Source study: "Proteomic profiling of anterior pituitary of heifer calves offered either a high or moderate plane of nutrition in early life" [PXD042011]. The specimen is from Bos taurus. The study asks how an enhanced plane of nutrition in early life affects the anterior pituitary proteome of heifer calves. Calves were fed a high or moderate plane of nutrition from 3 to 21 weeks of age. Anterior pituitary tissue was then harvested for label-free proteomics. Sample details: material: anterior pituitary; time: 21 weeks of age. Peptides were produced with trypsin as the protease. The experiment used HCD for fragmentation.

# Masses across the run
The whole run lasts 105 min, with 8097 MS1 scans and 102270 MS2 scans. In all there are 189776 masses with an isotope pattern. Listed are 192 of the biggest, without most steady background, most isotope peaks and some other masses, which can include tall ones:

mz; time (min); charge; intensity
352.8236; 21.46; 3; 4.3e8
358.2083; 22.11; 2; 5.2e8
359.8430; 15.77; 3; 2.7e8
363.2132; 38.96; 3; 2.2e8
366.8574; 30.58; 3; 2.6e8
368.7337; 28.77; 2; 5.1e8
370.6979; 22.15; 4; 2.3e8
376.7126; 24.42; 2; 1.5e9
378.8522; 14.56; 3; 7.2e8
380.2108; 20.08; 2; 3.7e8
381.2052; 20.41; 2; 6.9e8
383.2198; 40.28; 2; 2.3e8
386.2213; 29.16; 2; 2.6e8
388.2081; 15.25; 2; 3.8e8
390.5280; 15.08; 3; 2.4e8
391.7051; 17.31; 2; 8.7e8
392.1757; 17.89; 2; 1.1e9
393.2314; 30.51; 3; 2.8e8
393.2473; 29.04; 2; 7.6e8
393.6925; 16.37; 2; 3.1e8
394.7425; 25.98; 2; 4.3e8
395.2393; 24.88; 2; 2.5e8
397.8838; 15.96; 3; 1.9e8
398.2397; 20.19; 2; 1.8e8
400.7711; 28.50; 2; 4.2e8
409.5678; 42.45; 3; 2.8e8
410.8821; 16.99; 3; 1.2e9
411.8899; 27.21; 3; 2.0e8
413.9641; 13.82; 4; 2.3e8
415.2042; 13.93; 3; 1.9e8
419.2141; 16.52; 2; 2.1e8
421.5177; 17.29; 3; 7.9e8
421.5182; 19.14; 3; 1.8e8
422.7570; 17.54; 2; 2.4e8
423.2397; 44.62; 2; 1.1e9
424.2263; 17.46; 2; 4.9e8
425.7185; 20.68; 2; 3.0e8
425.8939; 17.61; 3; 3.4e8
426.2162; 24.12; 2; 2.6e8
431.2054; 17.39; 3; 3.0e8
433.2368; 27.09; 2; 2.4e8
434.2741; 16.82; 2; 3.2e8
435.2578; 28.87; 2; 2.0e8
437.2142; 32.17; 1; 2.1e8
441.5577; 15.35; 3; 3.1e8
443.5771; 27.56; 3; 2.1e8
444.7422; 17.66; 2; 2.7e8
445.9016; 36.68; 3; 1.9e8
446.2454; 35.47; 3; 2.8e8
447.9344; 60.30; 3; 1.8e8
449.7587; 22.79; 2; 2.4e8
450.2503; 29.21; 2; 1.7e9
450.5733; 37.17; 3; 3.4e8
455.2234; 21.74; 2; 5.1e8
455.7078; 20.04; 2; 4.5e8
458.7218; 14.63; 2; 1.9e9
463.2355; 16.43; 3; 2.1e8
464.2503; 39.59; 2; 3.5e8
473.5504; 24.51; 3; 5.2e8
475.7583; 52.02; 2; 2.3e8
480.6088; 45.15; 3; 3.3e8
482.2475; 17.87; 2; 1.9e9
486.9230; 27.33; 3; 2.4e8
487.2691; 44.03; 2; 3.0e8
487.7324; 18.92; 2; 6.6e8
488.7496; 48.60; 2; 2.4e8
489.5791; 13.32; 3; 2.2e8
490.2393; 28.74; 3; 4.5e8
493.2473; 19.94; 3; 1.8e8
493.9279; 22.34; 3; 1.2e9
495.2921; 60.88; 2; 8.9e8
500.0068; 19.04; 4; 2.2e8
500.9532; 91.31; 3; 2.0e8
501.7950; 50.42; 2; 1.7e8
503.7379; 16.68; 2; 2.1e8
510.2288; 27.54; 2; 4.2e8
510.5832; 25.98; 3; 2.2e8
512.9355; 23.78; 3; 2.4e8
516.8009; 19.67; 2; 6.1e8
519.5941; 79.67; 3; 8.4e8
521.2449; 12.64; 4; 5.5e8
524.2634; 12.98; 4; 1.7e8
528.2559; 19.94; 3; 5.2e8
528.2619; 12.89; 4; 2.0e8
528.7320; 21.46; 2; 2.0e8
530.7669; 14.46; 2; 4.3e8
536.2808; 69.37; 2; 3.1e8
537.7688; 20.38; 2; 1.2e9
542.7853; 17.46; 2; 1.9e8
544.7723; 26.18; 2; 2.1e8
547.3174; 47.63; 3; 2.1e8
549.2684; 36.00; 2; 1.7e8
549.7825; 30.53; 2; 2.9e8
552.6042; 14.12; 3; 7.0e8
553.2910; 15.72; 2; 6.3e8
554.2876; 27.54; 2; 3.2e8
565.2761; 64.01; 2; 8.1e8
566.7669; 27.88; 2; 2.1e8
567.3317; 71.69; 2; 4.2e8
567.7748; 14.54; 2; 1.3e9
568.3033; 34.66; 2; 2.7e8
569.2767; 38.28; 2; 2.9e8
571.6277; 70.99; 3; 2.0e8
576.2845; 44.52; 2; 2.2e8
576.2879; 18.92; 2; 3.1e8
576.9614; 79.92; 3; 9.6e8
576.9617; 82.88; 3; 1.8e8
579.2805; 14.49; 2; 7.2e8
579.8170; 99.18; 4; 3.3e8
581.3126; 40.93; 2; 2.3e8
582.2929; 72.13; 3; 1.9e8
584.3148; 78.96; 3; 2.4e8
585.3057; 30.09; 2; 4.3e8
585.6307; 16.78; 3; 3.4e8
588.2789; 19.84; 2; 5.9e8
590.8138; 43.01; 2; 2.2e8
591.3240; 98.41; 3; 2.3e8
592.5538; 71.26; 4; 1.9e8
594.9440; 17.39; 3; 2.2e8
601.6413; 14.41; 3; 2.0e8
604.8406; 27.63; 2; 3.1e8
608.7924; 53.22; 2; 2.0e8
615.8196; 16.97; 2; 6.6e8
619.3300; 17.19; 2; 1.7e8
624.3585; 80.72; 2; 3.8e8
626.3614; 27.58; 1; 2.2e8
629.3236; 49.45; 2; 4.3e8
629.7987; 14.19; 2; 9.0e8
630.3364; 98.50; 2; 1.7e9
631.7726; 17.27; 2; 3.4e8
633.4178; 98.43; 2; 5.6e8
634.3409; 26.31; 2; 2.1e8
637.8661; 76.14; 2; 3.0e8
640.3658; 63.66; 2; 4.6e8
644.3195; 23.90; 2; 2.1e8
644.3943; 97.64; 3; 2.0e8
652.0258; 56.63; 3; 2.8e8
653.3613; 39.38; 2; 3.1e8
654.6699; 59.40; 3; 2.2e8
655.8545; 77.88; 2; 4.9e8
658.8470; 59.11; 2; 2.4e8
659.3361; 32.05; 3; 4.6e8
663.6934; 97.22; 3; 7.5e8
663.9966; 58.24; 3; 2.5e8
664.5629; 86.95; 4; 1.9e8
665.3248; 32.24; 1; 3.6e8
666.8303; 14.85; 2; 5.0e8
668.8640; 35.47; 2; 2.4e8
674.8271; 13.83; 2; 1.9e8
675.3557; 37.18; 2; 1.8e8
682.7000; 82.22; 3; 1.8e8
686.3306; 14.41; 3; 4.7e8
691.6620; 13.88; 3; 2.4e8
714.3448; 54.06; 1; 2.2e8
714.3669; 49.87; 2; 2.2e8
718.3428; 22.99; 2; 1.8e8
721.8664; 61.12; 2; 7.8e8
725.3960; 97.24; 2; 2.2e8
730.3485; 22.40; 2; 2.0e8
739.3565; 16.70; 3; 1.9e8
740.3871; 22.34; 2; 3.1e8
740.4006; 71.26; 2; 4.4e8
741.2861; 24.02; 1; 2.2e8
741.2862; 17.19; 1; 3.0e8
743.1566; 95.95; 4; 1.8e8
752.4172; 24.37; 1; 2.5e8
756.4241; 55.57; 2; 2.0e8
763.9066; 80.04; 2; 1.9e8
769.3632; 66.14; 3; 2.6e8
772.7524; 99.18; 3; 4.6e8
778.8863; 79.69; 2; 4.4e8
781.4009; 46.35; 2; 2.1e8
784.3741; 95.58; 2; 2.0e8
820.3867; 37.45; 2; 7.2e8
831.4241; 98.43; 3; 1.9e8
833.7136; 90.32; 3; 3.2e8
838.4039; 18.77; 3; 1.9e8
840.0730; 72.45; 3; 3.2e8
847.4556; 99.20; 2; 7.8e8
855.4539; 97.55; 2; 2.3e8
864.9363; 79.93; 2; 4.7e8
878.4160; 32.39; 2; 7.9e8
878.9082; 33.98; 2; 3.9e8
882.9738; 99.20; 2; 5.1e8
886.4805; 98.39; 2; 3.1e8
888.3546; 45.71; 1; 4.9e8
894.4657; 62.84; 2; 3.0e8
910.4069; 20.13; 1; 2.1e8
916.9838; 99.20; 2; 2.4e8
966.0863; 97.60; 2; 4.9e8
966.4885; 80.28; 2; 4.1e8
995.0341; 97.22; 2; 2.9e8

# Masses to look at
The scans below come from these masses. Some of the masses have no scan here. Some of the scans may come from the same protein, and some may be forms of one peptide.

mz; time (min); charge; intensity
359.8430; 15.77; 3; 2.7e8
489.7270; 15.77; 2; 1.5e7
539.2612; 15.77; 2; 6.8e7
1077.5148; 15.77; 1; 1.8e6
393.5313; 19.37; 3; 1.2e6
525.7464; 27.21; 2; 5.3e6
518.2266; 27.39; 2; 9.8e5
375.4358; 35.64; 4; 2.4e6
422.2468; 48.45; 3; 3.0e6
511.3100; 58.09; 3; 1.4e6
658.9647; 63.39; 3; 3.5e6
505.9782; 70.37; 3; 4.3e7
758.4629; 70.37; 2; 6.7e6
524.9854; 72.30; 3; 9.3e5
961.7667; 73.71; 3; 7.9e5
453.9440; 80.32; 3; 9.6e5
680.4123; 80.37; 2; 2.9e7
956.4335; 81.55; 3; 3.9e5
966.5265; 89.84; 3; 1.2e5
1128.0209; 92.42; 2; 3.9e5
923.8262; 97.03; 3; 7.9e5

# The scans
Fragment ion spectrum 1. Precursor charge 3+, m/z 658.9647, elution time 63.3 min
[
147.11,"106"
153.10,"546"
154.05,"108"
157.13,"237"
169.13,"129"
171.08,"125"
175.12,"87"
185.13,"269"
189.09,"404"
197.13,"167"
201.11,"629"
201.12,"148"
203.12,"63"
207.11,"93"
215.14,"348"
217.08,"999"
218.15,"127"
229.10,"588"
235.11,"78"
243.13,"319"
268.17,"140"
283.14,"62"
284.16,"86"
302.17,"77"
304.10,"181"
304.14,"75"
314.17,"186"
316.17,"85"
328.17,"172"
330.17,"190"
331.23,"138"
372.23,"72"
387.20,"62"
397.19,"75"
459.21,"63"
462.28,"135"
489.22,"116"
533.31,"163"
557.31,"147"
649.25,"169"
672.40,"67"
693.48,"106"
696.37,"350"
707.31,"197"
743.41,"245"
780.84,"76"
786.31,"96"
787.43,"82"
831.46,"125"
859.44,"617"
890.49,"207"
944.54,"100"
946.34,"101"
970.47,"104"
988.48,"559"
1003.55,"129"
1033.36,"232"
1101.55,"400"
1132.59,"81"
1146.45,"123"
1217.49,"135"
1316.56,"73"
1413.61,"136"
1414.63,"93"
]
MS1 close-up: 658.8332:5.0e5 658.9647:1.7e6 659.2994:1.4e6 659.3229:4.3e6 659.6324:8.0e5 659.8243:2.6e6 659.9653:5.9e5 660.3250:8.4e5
Assignment: PMVSFPVALSC(cam)HC(cam)GPC(cam)R (0.99)
Protein: Lutropin subunit beta (LHB, P04651)
Interpreted peaks: 175.12 y1+, 201.11 a2+, 229.10 b2+, 268.17 internal PVA, 328.17 b3+, 397.19 b4-H2O+, 489.22 y4+, 649.25 y5+, 707.31 y12++, 780.84 y13++, 786.31 y6+, 946.34 y7+, 1033.36 y8+, 1146.45 y9+, 1217.49 y10+, 1316.56 y11+, 1413.61 y12+

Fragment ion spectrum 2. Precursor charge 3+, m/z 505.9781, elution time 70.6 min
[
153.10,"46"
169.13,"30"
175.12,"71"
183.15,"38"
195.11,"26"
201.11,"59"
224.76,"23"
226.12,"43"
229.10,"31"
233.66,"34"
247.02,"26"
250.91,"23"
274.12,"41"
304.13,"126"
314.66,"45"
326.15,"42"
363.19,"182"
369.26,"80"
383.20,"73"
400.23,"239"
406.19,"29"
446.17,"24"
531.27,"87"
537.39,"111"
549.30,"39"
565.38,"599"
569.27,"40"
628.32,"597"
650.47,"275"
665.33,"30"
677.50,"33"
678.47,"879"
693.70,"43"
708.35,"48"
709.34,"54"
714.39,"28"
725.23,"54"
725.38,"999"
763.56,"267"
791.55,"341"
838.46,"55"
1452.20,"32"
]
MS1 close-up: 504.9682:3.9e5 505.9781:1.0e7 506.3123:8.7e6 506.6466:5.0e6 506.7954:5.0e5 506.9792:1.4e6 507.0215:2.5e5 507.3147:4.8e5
Assignment: RVLPVILPPMPQR (0.99)
Protein: Lutropin subunit beta (LHB, P04651)
Interpreted peaks: 175.12 y1+, 195.11 internal PP, 201.11 internal PM-CO, 226.12 internal PQ, 229.10 internal PM, 233.66 b4++, 314.66 y5++, 326.15 internal PPM, 363.19 y6++, 369.26 b3+, 383.20 y3-NH3+, 400.23 y3+, 531.27 y4+, 537.39 a5+, 565.38 b5+, 628.32 y5+, 650.47 a6+, 678.47 b6+, 708.35 y6-NH3+, 725.38 y6+, 763.56 a7+, 791.55 b7+, 838.46 y7+

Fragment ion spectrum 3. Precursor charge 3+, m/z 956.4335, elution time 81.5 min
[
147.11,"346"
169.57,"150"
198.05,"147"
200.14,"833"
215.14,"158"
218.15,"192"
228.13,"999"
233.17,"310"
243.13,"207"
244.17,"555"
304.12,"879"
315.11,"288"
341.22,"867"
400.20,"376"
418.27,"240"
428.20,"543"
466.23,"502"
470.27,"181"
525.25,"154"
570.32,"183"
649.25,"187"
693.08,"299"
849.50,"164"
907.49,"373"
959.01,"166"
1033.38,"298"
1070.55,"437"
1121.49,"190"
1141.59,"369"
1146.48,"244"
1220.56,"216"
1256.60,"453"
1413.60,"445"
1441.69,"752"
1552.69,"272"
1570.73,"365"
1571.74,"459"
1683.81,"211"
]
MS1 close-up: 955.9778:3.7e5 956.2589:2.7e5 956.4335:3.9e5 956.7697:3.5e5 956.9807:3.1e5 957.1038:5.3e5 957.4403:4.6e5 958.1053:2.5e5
Against scan 1, the neutral mass is about 892.41 Da heavier. The peaks in common include that scan's y5+, y8+, y9+ and y12+. Shifted by that mass: scan 1's b2+ to 1121.49 (b11+ here), b3+ to 1220.56 (b12+ here).
Assignment: LPGC(cam)PPGVDPMVSFPVALSC(cam)HC(cam)GPC(cam)R (0.90)
Protein: Lutropin subunit beta (LHB, P04651)
Interpreted peaks: 400.20 a4+, 428.20 b4+, 525.25 b5+, 649.25 y5+, 1033.38 y8+, 1121.49 b11+, 1146.48 y9+, 1220.56 b12+, 1413.60 y12+
Another precursor seems to contribute: NLLEGQDAYFNDLSLAK (2+), giving 147.11 y1+, 218.15 y2+, 228.13 b2+, 341.22 b3+, 418.27 y4+, 907.49 y8+, 1070.55 y9+, 1141.59 y10+, 1441.69 y13+, 1570.73 y14+

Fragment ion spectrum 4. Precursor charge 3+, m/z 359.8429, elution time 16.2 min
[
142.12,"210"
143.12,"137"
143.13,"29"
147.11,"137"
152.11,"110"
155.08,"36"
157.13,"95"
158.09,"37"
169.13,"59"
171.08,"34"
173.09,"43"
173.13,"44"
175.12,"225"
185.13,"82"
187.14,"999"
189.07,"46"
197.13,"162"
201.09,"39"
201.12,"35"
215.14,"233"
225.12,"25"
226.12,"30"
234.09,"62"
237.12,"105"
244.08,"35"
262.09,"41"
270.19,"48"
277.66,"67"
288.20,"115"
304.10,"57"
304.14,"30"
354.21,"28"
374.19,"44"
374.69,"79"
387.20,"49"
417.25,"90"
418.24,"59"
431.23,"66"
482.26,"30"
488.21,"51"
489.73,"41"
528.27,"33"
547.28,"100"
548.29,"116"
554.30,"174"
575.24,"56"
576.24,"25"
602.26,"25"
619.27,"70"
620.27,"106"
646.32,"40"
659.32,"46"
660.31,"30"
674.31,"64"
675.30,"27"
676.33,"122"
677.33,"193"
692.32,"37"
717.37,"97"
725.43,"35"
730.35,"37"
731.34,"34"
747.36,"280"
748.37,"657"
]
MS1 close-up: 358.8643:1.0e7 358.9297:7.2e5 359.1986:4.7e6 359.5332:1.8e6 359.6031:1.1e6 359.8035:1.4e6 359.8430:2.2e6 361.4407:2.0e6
Assignment: VC(cam)TYHELR (0.90)
Protein: Lutropin subunit beta (LHB, P04651)
Interpreted peaks: 158.09 y1-NH3+, 175.12 y1+, 270.19 y2-H2O+, 277.66 y4++, 288.20 y2+, 417.25 y3+, 489.73 y7++, 554.30 y4+, 717.37 y5+

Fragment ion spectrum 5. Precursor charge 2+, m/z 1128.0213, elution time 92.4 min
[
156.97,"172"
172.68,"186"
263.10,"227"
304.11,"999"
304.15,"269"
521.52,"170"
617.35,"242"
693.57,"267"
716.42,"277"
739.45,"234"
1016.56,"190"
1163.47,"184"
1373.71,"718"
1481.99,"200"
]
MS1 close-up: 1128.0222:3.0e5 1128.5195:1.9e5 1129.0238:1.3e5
Assignment: DFSDSSQDPDFAQVVELDLK (0.60)
Protein: Cytoplasmic aconitate hydratase (ACO1, Q0VCU1), if the peptide is right
Interpreted peaks: 263.10 b2+, 617.35 y5+, 716.42 y6+, 1373.71 y12+

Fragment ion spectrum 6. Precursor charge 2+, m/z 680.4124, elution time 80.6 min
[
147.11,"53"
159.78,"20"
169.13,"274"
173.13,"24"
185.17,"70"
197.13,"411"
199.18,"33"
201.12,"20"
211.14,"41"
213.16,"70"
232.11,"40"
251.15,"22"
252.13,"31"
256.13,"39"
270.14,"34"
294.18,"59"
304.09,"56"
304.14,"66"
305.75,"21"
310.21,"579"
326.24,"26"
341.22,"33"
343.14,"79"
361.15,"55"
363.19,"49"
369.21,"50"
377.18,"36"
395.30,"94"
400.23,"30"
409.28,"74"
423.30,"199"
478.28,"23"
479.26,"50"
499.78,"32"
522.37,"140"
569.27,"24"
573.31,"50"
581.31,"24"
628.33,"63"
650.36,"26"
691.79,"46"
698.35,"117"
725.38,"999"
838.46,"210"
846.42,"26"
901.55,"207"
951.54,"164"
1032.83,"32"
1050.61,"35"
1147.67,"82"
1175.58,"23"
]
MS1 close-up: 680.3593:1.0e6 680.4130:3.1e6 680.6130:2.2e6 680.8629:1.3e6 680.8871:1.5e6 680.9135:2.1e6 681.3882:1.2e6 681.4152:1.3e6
Against scan 2, the neutral mass is about 156.10 Da lighter. Shared peaks include scan 2's y3+, y5+, y6+, y6++ and y7+. Shifted by that mass: scan 2's b3+ to 213.16 (b2+ here), b5+ to 409.28 (b4+ here), b6+ to 522.37 (b5+ here).
Assignment: VLPVILPPMPQR (0.99)
Protein: Lutropin subunit beta (LHB, P04651)
Interpreted peaks: 169.13 internal PV-CO, 185.17 a2+, 197.13 internal PV, 211.14 internal LP, 213.16 b2+, 310.21 b3+, 326.24 internal VIL, 363.19 y6++, 400.23 y3+, 409.28 b4+, 423.30 internal LPVI, 522.37 b5+, 628.33 y5+, 725.38 y6+, 838.46 y7+, 951.54 y8+, 1050.61 y9+, 1147.67 y10+

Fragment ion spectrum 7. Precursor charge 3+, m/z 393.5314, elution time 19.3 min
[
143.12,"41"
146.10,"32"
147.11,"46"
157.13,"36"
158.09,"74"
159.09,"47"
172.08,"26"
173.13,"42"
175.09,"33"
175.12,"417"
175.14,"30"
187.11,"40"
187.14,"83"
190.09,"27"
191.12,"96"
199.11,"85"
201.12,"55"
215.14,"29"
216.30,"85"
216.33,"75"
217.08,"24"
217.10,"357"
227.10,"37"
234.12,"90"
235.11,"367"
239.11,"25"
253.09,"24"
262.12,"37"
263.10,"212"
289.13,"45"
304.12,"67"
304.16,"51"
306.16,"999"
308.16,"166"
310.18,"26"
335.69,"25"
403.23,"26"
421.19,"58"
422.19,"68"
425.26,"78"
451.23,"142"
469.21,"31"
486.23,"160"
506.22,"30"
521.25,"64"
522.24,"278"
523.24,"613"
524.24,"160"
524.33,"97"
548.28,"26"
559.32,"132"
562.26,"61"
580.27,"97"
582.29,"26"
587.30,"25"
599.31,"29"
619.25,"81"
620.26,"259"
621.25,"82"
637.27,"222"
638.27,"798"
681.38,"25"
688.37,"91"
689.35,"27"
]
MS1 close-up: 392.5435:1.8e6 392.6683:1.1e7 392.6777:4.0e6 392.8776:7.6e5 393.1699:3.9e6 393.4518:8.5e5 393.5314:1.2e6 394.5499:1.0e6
Assignment: KNQDLEFER (0.99)
Protein: Cytoplasmic aconitate hydratase (ACO1, Q0VCU1)
Interpreted peaks: 158.09 y1-NH3+, 175.12 y1+, 235.11 b4-NH3++, 304.16 y2+, 451.23 y3+, 469.21 b4-NH3+, 486.23 b4+, 562.26 y4-H2O+, 580.27 y4+, 582.29 b5-NH3+, 599.31 b5+

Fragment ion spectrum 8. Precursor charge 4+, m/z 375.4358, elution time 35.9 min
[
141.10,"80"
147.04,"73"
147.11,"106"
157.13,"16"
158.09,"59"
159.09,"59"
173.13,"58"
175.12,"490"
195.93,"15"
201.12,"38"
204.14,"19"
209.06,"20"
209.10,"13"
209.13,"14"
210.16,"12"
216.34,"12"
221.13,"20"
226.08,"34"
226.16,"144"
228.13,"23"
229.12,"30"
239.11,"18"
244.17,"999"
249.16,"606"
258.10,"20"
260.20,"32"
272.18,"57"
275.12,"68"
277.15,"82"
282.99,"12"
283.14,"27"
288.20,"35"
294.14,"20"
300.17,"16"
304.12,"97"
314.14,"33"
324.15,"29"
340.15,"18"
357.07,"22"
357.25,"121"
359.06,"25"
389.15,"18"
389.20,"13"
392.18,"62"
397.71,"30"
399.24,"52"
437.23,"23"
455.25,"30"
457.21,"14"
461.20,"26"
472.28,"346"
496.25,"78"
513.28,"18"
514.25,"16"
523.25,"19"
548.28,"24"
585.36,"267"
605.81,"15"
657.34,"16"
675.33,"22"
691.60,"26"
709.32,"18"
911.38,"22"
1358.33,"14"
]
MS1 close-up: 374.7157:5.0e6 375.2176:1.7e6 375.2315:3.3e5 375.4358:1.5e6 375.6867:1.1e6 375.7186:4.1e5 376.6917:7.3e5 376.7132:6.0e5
Assignment: not identified

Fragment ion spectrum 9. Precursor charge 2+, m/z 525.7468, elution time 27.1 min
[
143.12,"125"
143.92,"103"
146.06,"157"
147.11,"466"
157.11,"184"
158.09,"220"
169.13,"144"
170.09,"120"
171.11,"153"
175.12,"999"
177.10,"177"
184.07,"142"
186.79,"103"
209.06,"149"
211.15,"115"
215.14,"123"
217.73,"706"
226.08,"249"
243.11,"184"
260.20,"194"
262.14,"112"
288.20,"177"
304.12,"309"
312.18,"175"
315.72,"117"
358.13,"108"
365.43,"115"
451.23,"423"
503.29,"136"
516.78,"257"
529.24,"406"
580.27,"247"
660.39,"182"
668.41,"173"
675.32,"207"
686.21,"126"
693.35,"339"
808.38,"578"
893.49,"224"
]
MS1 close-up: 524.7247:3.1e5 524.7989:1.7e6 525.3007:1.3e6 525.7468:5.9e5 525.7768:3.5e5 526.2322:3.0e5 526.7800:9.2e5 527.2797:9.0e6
Against scan 7, the neutral mass is about 128.09 Da lighter. Shared peaks include that scan's y1+, y3+ and y4+. Shifted by that mass: that scan's b4+ to 358.13 (b3+ here).
Assignment: NQDLEFER (0.99)
Protein: Cytoplasmic aconitate hydratase (ACO1, Q0VCU1)
Interpreted peaks: 157.11 y1-H2O+, 158.09 y1-NH3+, 175.12 y1+, 226.08 b2-NH3+, 243.11 b2+, 358.13 b3+, 451.23 y3+, 580.27 y4+, 693.35 y5+, 808.38 y6+

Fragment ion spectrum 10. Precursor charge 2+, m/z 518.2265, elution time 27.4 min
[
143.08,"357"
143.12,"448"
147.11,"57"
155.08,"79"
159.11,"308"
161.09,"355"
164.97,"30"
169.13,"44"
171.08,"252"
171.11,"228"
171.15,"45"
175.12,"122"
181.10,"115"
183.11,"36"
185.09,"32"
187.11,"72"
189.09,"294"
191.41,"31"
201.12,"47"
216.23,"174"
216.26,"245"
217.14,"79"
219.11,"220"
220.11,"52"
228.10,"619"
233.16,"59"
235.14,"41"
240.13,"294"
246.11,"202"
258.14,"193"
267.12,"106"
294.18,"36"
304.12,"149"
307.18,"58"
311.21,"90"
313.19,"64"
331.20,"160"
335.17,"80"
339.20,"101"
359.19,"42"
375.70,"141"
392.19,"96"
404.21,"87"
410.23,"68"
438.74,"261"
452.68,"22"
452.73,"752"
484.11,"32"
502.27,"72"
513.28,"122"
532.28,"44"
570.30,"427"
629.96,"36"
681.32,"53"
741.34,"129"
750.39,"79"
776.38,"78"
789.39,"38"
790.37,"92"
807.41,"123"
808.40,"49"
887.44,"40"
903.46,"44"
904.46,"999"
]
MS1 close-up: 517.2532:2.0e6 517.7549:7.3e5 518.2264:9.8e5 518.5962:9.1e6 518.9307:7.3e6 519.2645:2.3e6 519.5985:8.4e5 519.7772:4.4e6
Assignment: no reliable match

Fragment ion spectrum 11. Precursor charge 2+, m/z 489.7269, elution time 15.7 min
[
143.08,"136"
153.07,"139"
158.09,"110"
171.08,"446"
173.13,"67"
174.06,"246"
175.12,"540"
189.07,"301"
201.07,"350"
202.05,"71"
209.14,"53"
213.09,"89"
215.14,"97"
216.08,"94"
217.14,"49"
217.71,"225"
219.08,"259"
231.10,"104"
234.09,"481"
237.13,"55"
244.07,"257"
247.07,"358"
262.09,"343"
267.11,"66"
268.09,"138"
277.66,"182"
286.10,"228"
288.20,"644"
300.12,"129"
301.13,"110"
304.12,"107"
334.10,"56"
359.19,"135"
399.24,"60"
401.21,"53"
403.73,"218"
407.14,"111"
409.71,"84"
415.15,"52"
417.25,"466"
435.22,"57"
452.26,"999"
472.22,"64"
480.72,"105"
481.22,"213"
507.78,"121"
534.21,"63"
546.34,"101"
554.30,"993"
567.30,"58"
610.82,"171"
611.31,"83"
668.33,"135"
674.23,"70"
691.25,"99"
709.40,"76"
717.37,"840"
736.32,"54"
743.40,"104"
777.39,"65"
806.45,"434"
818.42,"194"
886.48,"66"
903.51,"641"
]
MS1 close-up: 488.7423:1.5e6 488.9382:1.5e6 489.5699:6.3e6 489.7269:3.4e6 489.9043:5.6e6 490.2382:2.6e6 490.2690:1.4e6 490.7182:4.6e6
Relative to scan 4, this peptide measures about 99.07 Da lighter. The two peak together, so the shorter may have broken off the longer in the ion source. The peaks in common include scan 4's y1+, y2+, y3+, y4+, y4++ and y5+.
Assignment: C(cam)TYHELR (0.99)
Protein: Lutropin subunit beta (LHB, P04651)
Interpreted peaks: 158.09 y1-NH3+, 175.12 y1+, 234.09 a2+, 244.07 b2-H2O+, 262.09 b2+, 267.11 internal HE, 277.66 y4++, 288.20 y2+, 301.13 internal YH, 359.19 y5++, 399.24 y3-H2O+, 407.14 b3-H2O+, 409.71 y6++, 417.25 y3+, 480.72 prec-H2O++, 481.22 prec-NH3++, 554.30 y4+, 691.25 b5+, 717.37 y5+, 818.42 y6+

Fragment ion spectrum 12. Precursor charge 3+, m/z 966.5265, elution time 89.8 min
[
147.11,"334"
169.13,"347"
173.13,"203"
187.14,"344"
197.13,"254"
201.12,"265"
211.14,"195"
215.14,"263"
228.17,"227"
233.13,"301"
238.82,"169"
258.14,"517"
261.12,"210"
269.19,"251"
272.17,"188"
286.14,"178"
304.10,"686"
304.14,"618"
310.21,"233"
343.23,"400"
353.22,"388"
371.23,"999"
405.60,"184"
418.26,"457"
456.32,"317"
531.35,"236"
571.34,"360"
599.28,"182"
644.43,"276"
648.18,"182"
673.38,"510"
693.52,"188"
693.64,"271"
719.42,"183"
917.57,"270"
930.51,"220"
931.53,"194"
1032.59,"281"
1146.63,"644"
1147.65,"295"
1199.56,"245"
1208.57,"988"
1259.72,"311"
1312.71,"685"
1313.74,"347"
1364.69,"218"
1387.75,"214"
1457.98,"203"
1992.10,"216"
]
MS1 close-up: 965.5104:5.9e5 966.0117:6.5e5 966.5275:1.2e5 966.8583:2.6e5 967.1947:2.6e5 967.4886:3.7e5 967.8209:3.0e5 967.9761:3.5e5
Assignment: KVPIVMAQEGESLQQLNDSSVIISALK (0.90)
Protein: Prostaglandin E synthase 2 (PTGES2, Q66LN0)
Interpreted peaks: 147.11 y1+, 201.12 y4-NH3++, 211.14 b2-NH3+, 228.17 b2+, 310.21 internal VPI, 418.26 y4+, 531.35 y5+, 644.43 y6+, 917.57 y9+, 1032.59 y10+, 1146.63 y11+, 1259.72 y12+, 1387.75 y13+

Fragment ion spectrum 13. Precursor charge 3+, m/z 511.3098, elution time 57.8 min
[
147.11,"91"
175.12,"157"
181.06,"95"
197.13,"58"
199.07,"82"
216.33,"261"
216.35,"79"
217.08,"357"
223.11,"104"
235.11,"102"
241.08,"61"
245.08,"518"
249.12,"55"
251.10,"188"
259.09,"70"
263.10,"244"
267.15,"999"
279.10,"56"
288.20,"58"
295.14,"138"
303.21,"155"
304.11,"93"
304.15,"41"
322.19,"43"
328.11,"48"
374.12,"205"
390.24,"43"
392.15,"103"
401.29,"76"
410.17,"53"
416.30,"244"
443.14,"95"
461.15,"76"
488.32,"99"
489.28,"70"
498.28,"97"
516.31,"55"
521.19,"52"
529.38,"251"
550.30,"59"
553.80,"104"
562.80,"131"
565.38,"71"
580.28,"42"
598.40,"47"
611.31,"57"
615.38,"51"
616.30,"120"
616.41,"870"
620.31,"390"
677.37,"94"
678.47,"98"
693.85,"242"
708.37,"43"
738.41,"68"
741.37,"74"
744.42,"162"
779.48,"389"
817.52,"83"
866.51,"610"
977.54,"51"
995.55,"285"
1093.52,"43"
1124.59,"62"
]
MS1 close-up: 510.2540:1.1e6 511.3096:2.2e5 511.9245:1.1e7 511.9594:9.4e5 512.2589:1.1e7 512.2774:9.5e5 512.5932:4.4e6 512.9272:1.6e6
Compared with scan 2, the neutral mass is about 16.00 Da heavier. The peaks in common include scan 2's b5+, b6+ and y1+. Shifted by that mass: that scan's y6+ to 741.37.
Assignment: RVLPVILPPM(ox)PQR (0.90)
Protein: Lutropin subunit beta (LHB, P04651)
Interpreted peaks: 175.12 y1+, 565.38 b5+, 678.47 b6+, 741.37 y6+
Another precursor seems to contribute: FFDEESYSLLRK (3+), giving 147.11 y1+, 295.14 b2+, 303.21 y2+, 410.17 b3+, 416.30 y3+, 529.38 y4+, 616.41 y5+, 779.48 y6+, 866.51 y7+, 995.55 y8+, 1124.59 y9+

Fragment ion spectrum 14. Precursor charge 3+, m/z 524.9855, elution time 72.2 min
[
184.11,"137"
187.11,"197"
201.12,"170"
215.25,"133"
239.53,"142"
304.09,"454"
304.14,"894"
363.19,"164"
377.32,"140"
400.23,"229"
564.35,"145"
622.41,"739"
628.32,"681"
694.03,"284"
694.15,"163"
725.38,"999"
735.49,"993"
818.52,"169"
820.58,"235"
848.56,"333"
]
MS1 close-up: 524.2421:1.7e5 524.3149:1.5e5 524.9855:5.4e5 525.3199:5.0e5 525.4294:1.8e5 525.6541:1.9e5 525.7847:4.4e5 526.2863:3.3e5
Assignment: (cam)-RVLPVILPPMPQR (0.35)
Protein: Lutropin subunit beta (LHB, P04651), if the peptide is right
Interpreted peaks: 363.19 y6++, 400.23 y3+, 622.41 b5+, 628.32 y5+, 725.38 y6+, 735.49 b6+, 820.58 a7+, 848.56 b7+

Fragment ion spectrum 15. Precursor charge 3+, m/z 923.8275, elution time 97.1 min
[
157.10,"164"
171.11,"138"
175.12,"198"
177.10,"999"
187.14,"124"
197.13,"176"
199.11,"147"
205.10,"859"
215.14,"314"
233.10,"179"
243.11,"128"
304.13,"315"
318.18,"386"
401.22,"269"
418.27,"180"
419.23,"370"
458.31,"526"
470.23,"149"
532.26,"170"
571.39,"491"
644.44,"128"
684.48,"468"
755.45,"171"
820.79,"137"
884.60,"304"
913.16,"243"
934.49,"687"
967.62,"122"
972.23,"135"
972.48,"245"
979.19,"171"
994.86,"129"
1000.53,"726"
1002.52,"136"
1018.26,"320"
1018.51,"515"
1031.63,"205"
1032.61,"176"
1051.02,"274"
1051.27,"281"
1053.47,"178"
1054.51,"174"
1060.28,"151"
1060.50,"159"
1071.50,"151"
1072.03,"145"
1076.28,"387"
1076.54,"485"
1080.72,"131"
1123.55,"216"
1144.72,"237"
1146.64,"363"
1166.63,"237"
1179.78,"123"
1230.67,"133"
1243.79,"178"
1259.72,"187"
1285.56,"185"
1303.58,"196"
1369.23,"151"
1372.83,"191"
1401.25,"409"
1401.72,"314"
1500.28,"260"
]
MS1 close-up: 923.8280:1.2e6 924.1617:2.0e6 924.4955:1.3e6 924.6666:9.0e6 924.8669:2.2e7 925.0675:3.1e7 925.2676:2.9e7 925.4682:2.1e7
Against scan 12, this peptide measures about 128.10 Da lighter. Shared peaks include that scan's y4+, y6+, y11+ and y12+.
Assignment: VPIVMAQEGESLQQLNDSSVIISALK (0.90)
Protein: Prostaglandin E synthase 2 (PTGES2, Q66LN0)
Interpreted peaks: 197.13 b2+, 418.27 y4+, 644.44 y6+, 1123.55 b11-H2O+, 1146.64 y11+, 1259.72 y12+

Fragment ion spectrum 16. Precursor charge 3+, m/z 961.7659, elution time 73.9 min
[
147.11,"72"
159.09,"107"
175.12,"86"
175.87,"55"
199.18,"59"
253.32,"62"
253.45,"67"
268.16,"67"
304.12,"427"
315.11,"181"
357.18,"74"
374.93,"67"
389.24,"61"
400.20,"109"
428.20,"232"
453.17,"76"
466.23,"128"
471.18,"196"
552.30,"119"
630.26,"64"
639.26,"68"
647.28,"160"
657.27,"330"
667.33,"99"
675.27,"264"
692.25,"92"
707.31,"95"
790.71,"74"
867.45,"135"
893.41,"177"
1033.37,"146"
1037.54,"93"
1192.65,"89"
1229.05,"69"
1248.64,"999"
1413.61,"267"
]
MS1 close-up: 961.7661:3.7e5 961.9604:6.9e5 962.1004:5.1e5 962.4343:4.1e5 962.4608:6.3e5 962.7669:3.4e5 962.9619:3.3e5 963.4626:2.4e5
Compared with scan 3, the neutral mass is about 16.00 Da heavier. Shared peaks include that scan's b4+, y8+ and y12+.
Assignment: LPGC(cam)PPGVDPM(ox)VSFPVALSC(cam)HC(cam)GPC(cam)R (0.60)
Protein: Lutropin subunit beta (LHB, P04651), if the peptide is right
Interpreted peaks: 175.12 y1+, 268.16 b3+, 400.20 a4+, 428.20 b4+, 707.31 y12++, 893.41 b9+, 1033.37 y8+, 1413.61 y12+

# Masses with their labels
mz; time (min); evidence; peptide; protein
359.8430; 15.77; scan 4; VC(cam)TYHELR; LHB
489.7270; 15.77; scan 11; C(cam)TYHELR; LHB
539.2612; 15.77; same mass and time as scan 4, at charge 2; VC(cam)TYHELR; LHB
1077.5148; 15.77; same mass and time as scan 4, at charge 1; VC(cam)TYHELR; LHB
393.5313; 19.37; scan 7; KNQDLEFER; ACO1
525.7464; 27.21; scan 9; NQDLEFER; ACO1
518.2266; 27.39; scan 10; unlabelled; -
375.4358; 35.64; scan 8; unlabelled; -
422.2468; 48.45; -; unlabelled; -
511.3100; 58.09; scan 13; RVLPVILPPM(ox)PQR; LHB
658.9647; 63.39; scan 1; PMVSFPVALSC(cam)HC(cam)GPC(cam)R; LHB
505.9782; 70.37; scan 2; RVLPVILPPMPQR; LHB
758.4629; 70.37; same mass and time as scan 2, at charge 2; RVLPVILPPMPQR; LHB
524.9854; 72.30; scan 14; (cam)-RVLPVILPPMPQR (only a guess); LHB, if the peptide is right
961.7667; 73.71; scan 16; LPGC(cam)PPGVDPM(ox)VSFPVALSC(cam)HC(cam)GPC(cam)R (uncertain); LHB, if the peptide is right
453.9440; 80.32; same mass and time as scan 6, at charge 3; VLPVILPPMPQR; LHB
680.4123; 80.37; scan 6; VLPVILPPMPQR; LHB
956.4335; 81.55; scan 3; LPGC(cam)PPGVDPMVSFPVALSC(cam)HC(cam)GPC(cam)R; LHB
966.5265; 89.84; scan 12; KVPIVMAQEGESLQQLNDSSVIISALK; PTGES2
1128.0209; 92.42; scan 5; DFSDSSQDPDFAQVVELDLK (uncertain); ACO1, if the peptide is right
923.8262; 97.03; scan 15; VPIVMAQEGESLQQLNDSSVIISALK; PTGES2

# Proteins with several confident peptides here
- Scans 1, 2, 3, 4, 6, 11 and 13: 6 peptides of Lutropin subunit beta (LHB, P04651). These scans cover residues 63-83 and 89-114 of its 141 residues. Scans 14 and 16 may belong here too.
- Scans 7 and 9: 2 peptides of Cytoplasmic aconitate hydratase (ACO1, Q0VCU1). These scans cover residues 141-149 of its 889 residues. Scan 5 may belong here too.
- Scans 12 and 15: 2 peptides of Prostaglandin E synthase 2 (PTGES2, Q66LN0). These scans cover residues 144-170 of its 372 residues.